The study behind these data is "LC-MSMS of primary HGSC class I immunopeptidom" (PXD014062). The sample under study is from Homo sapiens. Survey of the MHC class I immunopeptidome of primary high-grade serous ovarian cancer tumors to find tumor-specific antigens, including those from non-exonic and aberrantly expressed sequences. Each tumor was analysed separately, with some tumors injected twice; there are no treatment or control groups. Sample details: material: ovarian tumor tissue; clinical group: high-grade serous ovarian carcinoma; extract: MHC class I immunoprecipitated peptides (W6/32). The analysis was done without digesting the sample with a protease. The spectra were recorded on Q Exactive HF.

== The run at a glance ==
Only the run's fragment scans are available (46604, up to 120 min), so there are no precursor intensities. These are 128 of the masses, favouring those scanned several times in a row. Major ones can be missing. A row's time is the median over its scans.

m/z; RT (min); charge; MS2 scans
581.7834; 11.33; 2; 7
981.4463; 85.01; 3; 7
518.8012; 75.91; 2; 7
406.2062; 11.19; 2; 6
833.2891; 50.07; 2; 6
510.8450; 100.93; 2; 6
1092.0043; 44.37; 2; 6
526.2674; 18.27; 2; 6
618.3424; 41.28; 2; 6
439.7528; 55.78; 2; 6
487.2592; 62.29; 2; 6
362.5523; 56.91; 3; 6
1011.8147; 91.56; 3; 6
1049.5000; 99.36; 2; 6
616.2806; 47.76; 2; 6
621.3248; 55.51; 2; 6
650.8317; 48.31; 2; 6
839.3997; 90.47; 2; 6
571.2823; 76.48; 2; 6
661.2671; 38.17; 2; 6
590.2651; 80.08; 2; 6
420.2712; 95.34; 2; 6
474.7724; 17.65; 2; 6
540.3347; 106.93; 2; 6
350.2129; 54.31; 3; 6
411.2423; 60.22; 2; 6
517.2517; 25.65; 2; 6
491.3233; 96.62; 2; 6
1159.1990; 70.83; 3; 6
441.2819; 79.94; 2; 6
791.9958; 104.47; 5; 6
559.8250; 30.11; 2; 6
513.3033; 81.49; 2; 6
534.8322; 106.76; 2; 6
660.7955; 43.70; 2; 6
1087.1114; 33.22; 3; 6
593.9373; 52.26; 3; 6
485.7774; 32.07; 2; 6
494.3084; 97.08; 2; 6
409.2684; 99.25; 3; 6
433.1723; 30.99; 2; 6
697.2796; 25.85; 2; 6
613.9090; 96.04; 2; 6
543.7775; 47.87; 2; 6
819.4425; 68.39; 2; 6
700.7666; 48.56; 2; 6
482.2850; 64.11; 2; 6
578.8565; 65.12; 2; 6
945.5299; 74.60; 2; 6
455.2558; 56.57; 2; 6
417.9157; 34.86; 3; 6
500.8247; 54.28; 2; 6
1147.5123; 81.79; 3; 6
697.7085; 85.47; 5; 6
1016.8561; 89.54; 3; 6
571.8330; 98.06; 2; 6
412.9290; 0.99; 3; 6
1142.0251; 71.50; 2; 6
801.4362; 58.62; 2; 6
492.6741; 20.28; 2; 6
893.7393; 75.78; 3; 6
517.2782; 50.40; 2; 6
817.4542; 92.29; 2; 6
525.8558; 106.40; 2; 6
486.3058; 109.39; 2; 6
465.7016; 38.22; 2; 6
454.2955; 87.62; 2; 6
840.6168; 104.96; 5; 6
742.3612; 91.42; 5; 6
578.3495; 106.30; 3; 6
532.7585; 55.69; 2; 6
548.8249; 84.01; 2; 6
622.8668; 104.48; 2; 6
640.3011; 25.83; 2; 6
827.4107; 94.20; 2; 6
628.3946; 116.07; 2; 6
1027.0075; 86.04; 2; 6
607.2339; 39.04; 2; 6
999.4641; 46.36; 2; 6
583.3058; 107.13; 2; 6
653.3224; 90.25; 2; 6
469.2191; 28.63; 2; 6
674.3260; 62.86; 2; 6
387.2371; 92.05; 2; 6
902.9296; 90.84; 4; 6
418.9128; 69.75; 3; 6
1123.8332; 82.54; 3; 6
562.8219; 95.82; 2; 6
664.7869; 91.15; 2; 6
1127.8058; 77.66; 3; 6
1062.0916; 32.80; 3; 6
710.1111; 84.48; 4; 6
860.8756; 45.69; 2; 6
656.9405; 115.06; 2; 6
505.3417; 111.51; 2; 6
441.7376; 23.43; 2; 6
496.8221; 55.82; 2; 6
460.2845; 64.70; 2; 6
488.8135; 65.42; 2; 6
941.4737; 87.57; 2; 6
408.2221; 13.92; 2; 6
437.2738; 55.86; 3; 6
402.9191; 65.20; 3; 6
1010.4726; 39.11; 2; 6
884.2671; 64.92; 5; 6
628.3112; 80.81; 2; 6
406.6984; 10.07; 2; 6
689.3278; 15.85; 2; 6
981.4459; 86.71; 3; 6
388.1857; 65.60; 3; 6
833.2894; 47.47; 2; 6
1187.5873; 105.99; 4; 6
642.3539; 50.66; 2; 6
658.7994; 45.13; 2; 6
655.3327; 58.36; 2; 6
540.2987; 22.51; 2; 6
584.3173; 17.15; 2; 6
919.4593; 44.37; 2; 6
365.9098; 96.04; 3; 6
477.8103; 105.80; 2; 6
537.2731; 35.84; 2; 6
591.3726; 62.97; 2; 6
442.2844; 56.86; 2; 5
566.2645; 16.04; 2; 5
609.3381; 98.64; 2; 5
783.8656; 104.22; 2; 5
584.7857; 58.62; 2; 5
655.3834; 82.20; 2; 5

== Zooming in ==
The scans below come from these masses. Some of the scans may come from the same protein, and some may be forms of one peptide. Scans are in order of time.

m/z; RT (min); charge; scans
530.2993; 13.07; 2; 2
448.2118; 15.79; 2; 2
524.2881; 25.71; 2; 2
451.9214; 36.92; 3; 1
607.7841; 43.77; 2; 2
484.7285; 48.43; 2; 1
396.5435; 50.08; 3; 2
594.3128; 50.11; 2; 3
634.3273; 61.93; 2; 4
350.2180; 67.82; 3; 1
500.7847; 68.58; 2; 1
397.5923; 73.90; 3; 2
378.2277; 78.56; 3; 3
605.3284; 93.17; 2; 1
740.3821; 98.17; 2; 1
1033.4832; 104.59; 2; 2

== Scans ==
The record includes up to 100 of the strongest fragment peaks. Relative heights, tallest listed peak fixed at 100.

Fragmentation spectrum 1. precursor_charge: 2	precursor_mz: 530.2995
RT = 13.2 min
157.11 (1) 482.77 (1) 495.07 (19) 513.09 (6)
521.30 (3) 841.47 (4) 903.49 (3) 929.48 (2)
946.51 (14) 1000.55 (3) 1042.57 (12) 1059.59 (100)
Peptide candidates:
1) RPTSKRDSL: high, 90%
Ion assignments:
precursor	1059.59
b7	841.47
y8	903.49
precursor-18(2+)	521.30

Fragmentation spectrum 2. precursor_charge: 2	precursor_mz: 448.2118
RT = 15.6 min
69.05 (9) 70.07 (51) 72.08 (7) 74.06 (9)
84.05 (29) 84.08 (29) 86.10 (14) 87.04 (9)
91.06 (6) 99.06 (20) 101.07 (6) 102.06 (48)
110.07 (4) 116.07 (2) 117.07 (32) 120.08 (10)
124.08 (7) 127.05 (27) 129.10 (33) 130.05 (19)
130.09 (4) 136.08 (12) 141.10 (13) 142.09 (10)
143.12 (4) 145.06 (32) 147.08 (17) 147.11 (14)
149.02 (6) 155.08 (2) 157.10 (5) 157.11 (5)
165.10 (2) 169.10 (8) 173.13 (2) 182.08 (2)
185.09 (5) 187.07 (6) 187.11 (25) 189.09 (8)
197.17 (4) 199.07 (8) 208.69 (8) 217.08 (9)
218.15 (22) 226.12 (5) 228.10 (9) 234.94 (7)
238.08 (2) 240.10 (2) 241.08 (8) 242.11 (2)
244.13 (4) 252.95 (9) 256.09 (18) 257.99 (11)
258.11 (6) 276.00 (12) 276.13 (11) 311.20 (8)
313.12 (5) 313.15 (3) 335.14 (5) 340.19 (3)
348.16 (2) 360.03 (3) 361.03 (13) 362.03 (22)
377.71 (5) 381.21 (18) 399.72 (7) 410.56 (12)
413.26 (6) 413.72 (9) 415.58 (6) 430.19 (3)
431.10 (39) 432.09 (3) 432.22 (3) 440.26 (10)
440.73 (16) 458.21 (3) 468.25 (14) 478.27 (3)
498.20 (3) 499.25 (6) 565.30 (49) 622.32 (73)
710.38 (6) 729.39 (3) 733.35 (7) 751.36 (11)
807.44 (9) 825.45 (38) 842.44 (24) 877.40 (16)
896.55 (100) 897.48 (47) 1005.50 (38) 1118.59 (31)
Peptide candidates:
1) GSEGPSYAK: very high, 99%
Ion assignments:
y6	622.32
immonium P	70.07
y5	565.30
immonium E	102.06
y1-18	129.10
b2	145.06
a2	117.07
immonium K-17	84.08
immonium E-18	84.05
b2-18	127.05
y2	218.15
b3-18	256.09
y3	381.21
y1	147.11
y4	468.25
immonium Y	136.08
y7	751.36
y7-18	733.35
b4-18	313.12
y1-17	130.09
int(GPS)	242.11
int(PSY)	348.16

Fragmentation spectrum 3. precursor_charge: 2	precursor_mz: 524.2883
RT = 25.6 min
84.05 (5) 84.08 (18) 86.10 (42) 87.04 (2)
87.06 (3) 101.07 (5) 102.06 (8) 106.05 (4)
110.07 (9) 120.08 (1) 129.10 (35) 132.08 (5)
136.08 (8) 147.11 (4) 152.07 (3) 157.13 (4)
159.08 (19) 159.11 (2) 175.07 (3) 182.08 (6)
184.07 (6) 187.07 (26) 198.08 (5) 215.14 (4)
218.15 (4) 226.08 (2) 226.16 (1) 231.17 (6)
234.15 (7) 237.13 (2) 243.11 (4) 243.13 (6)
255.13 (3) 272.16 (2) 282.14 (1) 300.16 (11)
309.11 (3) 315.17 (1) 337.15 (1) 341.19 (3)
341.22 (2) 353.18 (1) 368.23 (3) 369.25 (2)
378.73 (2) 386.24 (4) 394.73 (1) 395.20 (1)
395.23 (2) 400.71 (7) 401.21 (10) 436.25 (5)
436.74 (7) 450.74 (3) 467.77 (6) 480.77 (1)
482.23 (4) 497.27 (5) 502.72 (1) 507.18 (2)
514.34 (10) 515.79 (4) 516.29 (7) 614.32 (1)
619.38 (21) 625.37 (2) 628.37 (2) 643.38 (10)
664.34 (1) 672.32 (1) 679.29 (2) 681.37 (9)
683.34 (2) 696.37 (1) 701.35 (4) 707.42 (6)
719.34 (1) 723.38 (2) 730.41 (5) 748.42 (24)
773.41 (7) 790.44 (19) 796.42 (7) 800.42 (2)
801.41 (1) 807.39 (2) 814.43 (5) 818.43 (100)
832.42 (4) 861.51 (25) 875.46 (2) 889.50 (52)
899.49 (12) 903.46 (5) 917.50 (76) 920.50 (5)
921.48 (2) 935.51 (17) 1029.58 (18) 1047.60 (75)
Peptide candidates:
1) DALEGKSIKS: very high, 99%
Ion assignments:
immonium L/I	86.10
b2	187.07
y8	861.51
y7	748.42
y6	619.38
a2	159.08
immonium K-17	84.08
b3	300.16
immonium E	102.06
y2	234.15
b8-18	796.42
b8	814.43
immonium E-18	84.05
y7-18	730.41
b7	701.35
int(GKSI)	386.24
y1	106.05
b7-18	683.34
a3	272.16
b3-18	282.14
b6	614.32
int(EGK)	315.17
Probably mixed in: KPRSPDHVL/2 at m/z 524.80, with b2 226.16, y2 231.17, y3 368.23, b6 681.37, b7 818.43, b8 917.50, y8 920.50

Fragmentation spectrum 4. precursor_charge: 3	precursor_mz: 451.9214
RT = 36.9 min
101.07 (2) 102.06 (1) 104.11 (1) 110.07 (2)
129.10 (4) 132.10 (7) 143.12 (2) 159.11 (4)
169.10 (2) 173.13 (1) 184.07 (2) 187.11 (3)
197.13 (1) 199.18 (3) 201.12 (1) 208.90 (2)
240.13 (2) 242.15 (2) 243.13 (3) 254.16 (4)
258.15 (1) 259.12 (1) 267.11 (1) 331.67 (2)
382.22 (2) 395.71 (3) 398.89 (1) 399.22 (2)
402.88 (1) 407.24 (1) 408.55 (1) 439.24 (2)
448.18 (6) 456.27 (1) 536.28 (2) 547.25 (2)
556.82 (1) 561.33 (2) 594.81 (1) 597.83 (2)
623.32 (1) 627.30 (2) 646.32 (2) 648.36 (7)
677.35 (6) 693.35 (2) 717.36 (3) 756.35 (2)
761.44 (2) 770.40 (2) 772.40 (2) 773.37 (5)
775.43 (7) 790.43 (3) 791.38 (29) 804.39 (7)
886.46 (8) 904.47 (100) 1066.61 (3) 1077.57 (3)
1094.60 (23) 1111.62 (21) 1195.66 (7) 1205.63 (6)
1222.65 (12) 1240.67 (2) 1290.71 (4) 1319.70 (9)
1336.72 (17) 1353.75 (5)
Peptide candidates:
1) RPQGKGRWQQL: very high, 99%
Ion assignments:
b9	1094.60
b10	1222.65
y1	132.10
b10-17	1205.63
precursor	1353.75
b2	254.16
y2-17	243.13
a9	1066.61
b9-17	1077.57
b4	439.24
immonium Q	101.07
y6-17	770.40
b3	382.22
y2-18	242.15

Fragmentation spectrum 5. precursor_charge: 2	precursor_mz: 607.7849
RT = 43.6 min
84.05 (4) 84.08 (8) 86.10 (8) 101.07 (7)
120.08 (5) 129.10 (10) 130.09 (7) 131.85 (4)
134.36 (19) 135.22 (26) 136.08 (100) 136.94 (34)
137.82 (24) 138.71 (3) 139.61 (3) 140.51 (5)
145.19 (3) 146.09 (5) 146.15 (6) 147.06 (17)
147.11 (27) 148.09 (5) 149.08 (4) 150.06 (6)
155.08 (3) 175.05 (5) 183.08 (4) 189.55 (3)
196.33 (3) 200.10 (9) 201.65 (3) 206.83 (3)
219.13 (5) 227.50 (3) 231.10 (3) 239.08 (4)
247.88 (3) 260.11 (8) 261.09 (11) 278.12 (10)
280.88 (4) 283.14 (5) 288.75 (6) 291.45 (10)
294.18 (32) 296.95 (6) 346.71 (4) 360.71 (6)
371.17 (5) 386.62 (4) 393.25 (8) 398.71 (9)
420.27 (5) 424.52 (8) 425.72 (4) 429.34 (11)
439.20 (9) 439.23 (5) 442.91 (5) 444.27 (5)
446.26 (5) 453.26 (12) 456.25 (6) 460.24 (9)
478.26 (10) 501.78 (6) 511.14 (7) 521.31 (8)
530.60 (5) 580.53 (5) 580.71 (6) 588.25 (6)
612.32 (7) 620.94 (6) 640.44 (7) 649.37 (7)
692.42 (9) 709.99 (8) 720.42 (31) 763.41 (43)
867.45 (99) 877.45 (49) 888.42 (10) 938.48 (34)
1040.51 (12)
Peptide candidates:
1) ACYNNQQVFK: very high, 99%
Ion assignments:
immonium Y	136.08
y7	877.45
y6	763.41
y2	294.18
y1	147.11
a2	147.06
y8	1040.51
y1-18	129.10
y3	393.25
y4	521.31
immonium K-17	84.08
y1-17	130.09
y5	649.37
immonium Q	101.07
b2	175.05
int(NQQ)	371.17
immonium F	120.08
y7(2+)	439.23
immonium Q-17	84.05

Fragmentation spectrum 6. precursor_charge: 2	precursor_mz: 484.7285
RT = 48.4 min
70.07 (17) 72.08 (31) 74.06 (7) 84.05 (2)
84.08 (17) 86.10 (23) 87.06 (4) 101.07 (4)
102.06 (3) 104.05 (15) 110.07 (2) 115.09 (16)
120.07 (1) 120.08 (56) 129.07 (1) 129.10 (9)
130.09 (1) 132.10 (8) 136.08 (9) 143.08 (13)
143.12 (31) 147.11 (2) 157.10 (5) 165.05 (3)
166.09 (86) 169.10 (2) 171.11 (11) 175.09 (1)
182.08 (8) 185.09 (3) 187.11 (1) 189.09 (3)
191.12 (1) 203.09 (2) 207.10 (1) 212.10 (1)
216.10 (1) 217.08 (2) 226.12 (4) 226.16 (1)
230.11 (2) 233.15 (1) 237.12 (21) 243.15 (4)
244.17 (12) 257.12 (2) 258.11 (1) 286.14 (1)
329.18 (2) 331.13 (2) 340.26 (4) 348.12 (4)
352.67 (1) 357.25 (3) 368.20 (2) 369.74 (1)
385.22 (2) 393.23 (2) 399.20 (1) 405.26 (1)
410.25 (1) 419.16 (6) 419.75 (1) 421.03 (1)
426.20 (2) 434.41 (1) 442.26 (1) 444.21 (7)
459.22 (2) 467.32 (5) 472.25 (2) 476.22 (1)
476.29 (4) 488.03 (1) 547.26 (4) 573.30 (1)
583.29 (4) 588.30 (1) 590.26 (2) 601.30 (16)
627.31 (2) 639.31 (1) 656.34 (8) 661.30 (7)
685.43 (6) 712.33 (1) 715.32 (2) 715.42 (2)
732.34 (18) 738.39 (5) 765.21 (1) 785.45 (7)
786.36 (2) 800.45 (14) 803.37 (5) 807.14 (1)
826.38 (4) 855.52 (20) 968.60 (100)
Peptide candidates:
1) AANKSEMAF: very high, 99%
Ion assignments:
y1	166.09
immonium F	120.08
y2	237.12
b7	732.34
immonium K-17	84.08
a2	115.09
b6	601.30
immonium M	104.05
b2	143.08
int(SEMA)	419.16
b8	803.37
immonium N	87.06
b6-18	583.29
y7	826.38
int(SEM)	348.12
immonium E	102.06
b5	472.25
b4	385.22
int(NKSE)	459.22
b4-17	368.20
immonium E-18	84.05
b7-17	715.32
b3	257.12
y6	712.33
a6	573.30
precursor-17(2+)	476.22

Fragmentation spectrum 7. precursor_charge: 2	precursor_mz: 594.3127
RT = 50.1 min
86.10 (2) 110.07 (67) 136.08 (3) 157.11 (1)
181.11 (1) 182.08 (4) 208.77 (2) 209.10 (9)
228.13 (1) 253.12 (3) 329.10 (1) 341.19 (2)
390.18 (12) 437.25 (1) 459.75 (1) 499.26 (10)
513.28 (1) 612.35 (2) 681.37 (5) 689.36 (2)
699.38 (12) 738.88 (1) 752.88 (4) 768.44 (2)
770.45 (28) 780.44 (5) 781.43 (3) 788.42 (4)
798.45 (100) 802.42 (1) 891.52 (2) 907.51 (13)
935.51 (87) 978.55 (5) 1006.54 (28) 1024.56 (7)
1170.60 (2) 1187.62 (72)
Peptide candidates:
1) RQVDLSVHAY: very high, 99%
Ion assignments:
b7	798.45
b8	935.51
precursor	1187.62
immonium H	110.07
a7	770.45
b9	1006.54
a8	907.51
y3	390.18
b6	699.38
b4	499.26
int(HA)	209.10
b7-18	780.44
b6-18	681.37
a9	978.55
y1	182.08
y2	253.12
immonium Y	136.08
immonium L/I	86.10
y6	689.36
b5	612.35
b6-18(2+)	341.19
int(HA-28)	181.11
int(LSVH)	437.25
b8-17(2+)	459.75
int(QV)	228.13

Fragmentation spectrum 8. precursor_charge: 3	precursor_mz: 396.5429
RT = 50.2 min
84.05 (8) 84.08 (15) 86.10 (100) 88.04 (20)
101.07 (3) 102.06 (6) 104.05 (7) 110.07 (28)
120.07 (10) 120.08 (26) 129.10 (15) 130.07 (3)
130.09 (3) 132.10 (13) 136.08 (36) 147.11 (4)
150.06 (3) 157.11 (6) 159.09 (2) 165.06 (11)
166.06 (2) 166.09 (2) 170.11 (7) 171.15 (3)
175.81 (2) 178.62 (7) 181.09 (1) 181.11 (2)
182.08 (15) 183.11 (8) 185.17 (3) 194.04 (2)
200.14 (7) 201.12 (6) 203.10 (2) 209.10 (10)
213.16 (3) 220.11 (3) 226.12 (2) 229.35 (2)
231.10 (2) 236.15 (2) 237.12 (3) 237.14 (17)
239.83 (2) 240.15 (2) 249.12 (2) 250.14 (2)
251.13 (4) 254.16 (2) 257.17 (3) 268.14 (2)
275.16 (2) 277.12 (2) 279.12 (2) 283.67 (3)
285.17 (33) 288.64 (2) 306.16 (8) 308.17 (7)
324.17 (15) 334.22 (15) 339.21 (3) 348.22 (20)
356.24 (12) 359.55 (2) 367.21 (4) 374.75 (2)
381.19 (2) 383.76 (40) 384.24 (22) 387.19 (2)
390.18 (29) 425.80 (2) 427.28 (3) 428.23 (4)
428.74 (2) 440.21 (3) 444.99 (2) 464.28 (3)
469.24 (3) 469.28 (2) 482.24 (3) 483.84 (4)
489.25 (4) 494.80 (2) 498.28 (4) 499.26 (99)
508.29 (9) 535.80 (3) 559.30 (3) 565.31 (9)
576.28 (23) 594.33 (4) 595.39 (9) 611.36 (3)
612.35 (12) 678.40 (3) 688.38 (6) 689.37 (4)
The same neutral mass as scan 7, in a different charge state and at about the same time. Recurring here: that scan's b4, b5, y1, y3 and y6.
Peptide candidates:
1) RQVDLSVHAY: very high, 99%
Ion assignments:
immonium L/I	86.10
b4	499.26
immonium Y	136.08
b2	285.17
y3	390.18
immonium H	110.07
y5	576.28
b3	384.24
immonium D	88.04
int(VH)	237.14
y1	182.08
int(SVH)	324.17
a3	356.24
b5	612.35
int(HA)	209.10
immonium Q-17	84.05
int(SVH-18)	306.16
int(LS-18)	183.11
int(VHA)	308.17
int(LS)	201.12
y6	689.37
b5-18	594.33
y4	489.25
b3-17	367.21
b4-17	482.24
immonium Q	101.07
a2	257.17
b4(2+)	250.14
int(HA-28)	181.11
y5(2+)	288.64
b2-17	268.14

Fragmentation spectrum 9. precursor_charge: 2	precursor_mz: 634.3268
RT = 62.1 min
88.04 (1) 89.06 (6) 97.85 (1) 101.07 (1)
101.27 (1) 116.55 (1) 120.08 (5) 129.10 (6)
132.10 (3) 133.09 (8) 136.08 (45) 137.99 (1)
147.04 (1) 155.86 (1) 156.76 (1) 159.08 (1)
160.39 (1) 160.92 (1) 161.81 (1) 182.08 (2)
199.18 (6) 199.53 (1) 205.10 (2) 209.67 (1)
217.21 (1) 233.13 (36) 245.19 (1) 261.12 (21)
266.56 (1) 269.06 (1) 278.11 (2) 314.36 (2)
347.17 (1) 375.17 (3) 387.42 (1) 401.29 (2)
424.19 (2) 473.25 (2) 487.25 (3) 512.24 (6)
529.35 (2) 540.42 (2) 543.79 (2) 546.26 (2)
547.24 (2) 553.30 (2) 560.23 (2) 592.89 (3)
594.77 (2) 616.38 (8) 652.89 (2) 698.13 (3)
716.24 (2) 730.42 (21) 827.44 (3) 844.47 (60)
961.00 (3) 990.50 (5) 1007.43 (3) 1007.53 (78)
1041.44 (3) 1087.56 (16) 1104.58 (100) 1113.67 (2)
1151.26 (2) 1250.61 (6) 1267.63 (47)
Peptide candidates:
1) YPYNNSQRLL: very high, 99%
Ion assignments:
y9	1104.58
y8	1007.53
y7	844.47
immonium Y	136.08
a2	233.13
y6	730.42
b2	261.12
y9-17	1087.56
y5	616.38
b8(2+)	512.24
y8-17	990.50
y7-17	827.44
int(PYN)	375.17
y1	132.10
y3	401.29
y9-18(2+)	543.79
y4	529.35
int(YN)	278.11
b3	424.19
immonium Q	101.07
y2	245.19

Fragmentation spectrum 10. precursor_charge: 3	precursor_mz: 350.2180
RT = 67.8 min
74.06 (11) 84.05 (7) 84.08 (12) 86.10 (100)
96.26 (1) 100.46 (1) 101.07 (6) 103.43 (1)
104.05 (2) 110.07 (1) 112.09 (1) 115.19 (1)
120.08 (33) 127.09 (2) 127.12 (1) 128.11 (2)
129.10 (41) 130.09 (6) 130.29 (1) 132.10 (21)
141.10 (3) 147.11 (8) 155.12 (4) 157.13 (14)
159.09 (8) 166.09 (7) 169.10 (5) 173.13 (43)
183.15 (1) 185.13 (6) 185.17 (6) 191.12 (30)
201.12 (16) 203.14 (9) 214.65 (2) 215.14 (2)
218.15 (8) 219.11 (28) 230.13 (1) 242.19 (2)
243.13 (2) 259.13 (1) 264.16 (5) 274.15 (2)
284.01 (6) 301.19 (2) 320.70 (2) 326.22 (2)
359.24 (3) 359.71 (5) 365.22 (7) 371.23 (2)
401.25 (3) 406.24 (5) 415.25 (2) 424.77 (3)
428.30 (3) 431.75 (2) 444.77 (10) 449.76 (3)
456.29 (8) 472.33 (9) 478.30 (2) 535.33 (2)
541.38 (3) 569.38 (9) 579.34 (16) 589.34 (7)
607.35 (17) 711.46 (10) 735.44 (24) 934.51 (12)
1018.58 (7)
Peptide candidates:
1) TVLKEIFAK: very high, 99%
Ion assignments:
immonium L/I	86.10
a2	173.13
y1-18	129.10
immonium F	120.08
int(FA-28)	191.12
int(FA)	219.11
y6	735.44
y5	607.35
b2	201.12
immonium K-17	84.08
y1(2+)	74.06
y2	218.15
y1	147.11
y3	365.22
immonium E-18	84.05
y5-18	589.34
y1-17	130.09
y6-17(2+)	359.71
y7(2+)	424.77
y4	478.30
int(LK)	242.19
int(LKE)	371.23
int(EI)	243.13
int(EI-28)	215.14

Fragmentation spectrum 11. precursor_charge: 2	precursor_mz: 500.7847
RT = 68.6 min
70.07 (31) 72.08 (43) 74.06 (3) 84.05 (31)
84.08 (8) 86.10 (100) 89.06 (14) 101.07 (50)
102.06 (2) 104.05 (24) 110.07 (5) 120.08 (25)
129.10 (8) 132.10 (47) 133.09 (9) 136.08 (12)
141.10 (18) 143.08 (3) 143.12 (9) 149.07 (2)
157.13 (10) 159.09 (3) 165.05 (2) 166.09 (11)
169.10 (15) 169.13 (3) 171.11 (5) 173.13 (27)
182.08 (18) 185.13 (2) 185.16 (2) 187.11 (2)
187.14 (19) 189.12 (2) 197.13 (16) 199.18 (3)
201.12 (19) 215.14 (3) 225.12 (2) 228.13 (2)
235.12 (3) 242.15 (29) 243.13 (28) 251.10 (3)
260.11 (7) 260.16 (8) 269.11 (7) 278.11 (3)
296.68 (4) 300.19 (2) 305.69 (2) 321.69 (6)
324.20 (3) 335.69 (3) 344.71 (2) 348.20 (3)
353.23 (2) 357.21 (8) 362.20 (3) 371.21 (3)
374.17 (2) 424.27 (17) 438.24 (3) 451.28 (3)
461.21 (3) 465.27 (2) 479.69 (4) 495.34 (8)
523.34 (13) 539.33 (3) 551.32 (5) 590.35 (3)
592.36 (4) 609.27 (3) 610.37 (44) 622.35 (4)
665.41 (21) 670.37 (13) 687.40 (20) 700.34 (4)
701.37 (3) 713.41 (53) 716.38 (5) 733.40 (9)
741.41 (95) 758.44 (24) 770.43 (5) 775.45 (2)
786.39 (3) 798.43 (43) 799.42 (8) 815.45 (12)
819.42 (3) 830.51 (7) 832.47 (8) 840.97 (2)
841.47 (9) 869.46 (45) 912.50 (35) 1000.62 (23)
Peptide candidates:
1) APVRVSMQL: very high, 99%
Ion assignments:
immonium L/I	86.10
b7	741.41
a7	713.41
immonium Q	101.07
y1	132.10
b8	869.46
b6	610.37
immonium V	72.08
y8-17	912.50
immonium Q-17	84.05
immonium P	70.07
y2-18	242.15
y2-17	243.13
immonium M	104.05
a2	141.10
b4	424.27
int(PV)	197.13
b2	169.10
int(PVRVSM)	670.37
b5	523.34
y7-17	815.45
a8	841.47
y6	733.40
y7	832.47
a5	495.34
y2	260.16
int(MQ)	260.11
y6-17	716.38
b6-18	592.36
b6-18(2+)	296.68
int(PV-28)	169.13
b7(2+)	371.21
b7-18(2+)	362.20
int(PVRVS)	539.33
y4-17	461.21
int(VS)	187.11
y8(2+)	465.27
b6(2+)	305.69
y3-17	374.17
int(PVR)	353.23

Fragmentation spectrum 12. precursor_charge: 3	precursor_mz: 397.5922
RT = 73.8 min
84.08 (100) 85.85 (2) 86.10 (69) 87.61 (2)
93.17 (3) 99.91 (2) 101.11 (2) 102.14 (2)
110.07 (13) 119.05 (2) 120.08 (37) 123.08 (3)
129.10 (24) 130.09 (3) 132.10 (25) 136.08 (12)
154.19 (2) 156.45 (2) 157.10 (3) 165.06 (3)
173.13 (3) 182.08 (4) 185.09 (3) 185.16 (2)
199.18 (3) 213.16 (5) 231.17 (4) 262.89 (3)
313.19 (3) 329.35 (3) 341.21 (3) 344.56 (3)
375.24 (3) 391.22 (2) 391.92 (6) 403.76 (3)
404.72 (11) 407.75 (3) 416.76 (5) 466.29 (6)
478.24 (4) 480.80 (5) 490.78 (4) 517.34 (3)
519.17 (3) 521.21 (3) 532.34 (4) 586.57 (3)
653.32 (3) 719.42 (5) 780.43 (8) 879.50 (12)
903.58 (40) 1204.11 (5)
Peptide candidates:
1) KPSGVHLKLVL: high, 90%
Ion assignments:
immonium K-17	84.08
immonium L/I	86.10
y1	132.10
immonium H	110.07
precursor-17(3+)	391.92
b7	719.42
y2-18	213.16
b9(2+)	480.80
y2	231.17
int(PSGVH)	478.24
b3	313.19
b3(2+)	157.10
a1	101.11

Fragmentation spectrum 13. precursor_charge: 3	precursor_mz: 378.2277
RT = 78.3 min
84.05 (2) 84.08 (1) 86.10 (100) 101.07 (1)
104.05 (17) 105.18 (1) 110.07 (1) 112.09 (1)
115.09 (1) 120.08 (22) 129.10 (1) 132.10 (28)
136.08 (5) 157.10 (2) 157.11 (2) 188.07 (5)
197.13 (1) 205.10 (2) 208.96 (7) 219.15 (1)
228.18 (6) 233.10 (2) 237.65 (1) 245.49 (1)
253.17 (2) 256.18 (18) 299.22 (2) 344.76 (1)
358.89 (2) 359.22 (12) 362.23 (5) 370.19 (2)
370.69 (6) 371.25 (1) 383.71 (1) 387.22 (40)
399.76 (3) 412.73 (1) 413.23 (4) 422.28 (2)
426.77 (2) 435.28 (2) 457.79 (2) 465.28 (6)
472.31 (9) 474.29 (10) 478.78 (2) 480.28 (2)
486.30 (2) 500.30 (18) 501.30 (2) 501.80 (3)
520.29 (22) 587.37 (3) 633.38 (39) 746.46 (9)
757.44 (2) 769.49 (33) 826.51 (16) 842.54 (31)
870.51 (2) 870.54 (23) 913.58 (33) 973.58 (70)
Peptide candidates:
1) RVMIIRTML: very high, 99%
Ion assignments:
immonium L/I	86.10
b3	387.22
y5	633.38
b6	769.49
a7	842.54
y1	132.10
b7	870.54
y4	520.29
b2	256.18
b4	500.30
immonium M	104.05
a3	359.22
y6	746.46
a4	472.31
a2	228.18
int(TM-28)	205.10
b8(2+)	501.30
b3-17	370.19
int(TM)	233.10
b7-18(2+)	426.77
immonium R-17	112.09

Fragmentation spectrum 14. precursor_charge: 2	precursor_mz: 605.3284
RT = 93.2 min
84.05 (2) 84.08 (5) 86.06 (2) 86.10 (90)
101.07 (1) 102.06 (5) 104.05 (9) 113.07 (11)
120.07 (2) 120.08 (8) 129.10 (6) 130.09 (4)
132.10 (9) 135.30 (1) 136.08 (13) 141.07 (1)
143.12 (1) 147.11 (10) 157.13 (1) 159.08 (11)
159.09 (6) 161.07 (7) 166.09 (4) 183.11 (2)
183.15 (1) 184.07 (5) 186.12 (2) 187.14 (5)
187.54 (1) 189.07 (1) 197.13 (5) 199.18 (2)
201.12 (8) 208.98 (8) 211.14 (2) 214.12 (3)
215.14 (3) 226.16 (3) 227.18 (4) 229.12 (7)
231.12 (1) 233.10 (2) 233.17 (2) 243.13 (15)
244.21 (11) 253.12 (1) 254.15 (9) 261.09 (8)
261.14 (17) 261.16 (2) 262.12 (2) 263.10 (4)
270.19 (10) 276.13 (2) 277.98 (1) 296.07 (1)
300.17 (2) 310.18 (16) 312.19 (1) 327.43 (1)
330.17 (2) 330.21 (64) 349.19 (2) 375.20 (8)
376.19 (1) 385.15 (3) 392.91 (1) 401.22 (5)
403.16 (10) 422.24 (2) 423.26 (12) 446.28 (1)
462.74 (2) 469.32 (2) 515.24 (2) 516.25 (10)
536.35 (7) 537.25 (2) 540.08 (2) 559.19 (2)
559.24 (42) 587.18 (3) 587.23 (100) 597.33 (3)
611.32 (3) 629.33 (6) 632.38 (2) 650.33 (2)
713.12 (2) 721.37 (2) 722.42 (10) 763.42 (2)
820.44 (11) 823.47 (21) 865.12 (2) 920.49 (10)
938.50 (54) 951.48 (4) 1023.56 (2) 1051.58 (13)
Peptide candidates:
1) GTIDTWLLYK: very high, 99%
Ion assignments:
immonium L/I	86.10
y7	938.50
y6	823.47
y2	310.18
y8	1051.58
immonium Y	136.08
y3	423.26
b2	159.08
y1	147.11
y5	722.42
int(IDTW)	516.25
y7-18	920.49
int(DTW)	403.16
b3-18	254.15
y4	536.35
y1-18	129.10
immonium W	159.09
int(TWL)	401.22
immonium K-17	84.08
y1-17	130.09
int(DTW-18)	385.15
int(TID)	330.17
b2-18	141.07
Probably mixed in: GMYGKIAVMEL/2 at m/z 606.31, with y1 132.10, b2 189.07, y2 261.14, b5 537.25, b6 650.33, b7 721.37, b8 820.44, b9 951.48

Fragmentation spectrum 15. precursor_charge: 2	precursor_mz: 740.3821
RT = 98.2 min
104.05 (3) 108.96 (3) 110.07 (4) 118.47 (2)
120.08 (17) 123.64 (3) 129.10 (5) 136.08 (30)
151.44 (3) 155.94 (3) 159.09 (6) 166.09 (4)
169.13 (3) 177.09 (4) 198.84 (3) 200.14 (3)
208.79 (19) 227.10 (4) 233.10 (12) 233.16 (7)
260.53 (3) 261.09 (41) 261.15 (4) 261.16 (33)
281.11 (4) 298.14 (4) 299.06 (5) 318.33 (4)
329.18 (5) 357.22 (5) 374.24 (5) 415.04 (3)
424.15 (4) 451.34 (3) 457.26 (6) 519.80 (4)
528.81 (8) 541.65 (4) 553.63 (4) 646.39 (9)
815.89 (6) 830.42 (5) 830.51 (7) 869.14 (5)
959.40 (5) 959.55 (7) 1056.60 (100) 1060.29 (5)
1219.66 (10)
Peptide candidates:
1) MEYPEAITRLVTG: very high, 99%
Ion assignments:
y10	1056.60
b2	261.09
immonium Y	136.08
a2	233.10
y11	1219.66
y6	646.39
y10(2+)	528.81
y8	830.51
y9	959.55
y10-18(2+)	519.80
b3	424.15
int(PE)	227.10
int(PEA)	298.14
y2	177.09
immonium M	104.05

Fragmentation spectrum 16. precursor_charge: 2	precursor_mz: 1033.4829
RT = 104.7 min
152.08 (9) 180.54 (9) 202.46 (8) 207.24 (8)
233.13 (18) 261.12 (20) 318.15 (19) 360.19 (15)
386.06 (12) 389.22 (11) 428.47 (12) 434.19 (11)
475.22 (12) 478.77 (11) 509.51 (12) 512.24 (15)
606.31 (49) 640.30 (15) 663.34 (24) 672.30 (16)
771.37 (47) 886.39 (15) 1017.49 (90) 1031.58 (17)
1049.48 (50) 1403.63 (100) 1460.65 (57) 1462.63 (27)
Peptide candidates:
1) MKPAVDEMFPEGAGPYVDL: low, 60%
Ion assignments:
b13	1403.63
y10	1017.49
b14	1460.65
b9	1049.48
y5	606.31
b7	771.37
y6	663.34
int(PY)	261.12
int(GPY)	318.15
int(PY-28)	233.13
int(PYV)	360.19
int(PAVDE)	512.24

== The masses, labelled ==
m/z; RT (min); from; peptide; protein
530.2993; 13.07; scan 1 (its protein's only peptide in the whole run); RPTSKRDSL; RFC1 (rests on one peptide)
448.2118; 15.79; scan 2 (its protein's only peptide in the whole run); GSEGPSYAK; TIMM50 (rests on one peptide)
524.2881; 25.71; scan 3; DALEGKSIKS; CPT2
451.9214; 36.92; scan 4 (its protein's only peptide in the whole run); RPQGKGRWQQL; LMF2 (rests on one peptide)
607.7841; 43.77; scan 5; ACYNNQQVFK; FDFT1
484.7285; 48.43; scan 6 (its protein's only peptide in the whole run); AANKSEMAF; MAGED1 (rests on one peptide)
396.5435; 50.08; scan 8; RQVDLSVHAY; DTX3L
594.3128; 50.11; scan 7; RQVDLSVHAY; DTX3L
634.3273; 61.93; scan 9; YPYNNSQRLL; FAM20A
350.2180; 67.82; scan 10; TVLKEIFAK; RAB25
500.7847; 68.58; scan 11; APVRVSMQL; RELA
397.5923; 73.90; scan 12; KPSGVHLKLVL; FAM20A
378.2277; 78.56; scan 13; RVMIIRTML; RUVBL1
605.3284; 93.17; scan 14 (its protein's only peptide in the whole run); GTIDTWLLYK; GK5 (rests on one peptide)
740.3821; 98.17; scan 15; MEYPEAITRLVTG; RELA
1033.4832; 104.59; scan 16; MKPAVDEMFPEGAGPYVDL (uncertain); COPS9, if the peptide is right

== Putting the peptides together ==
- Scans 9 and 12: 2 peptides of Pseudokinase FAM20A (FAM20A, Q96MK3). These scans cover residues 216-226 and 385-394 of its 541 residues.
- Scans 11 and 15: 2 peptides of Transcription factor p65 (RELA, Q04206). These scans cover residues 264-272 and 494-506 of its 551 residues.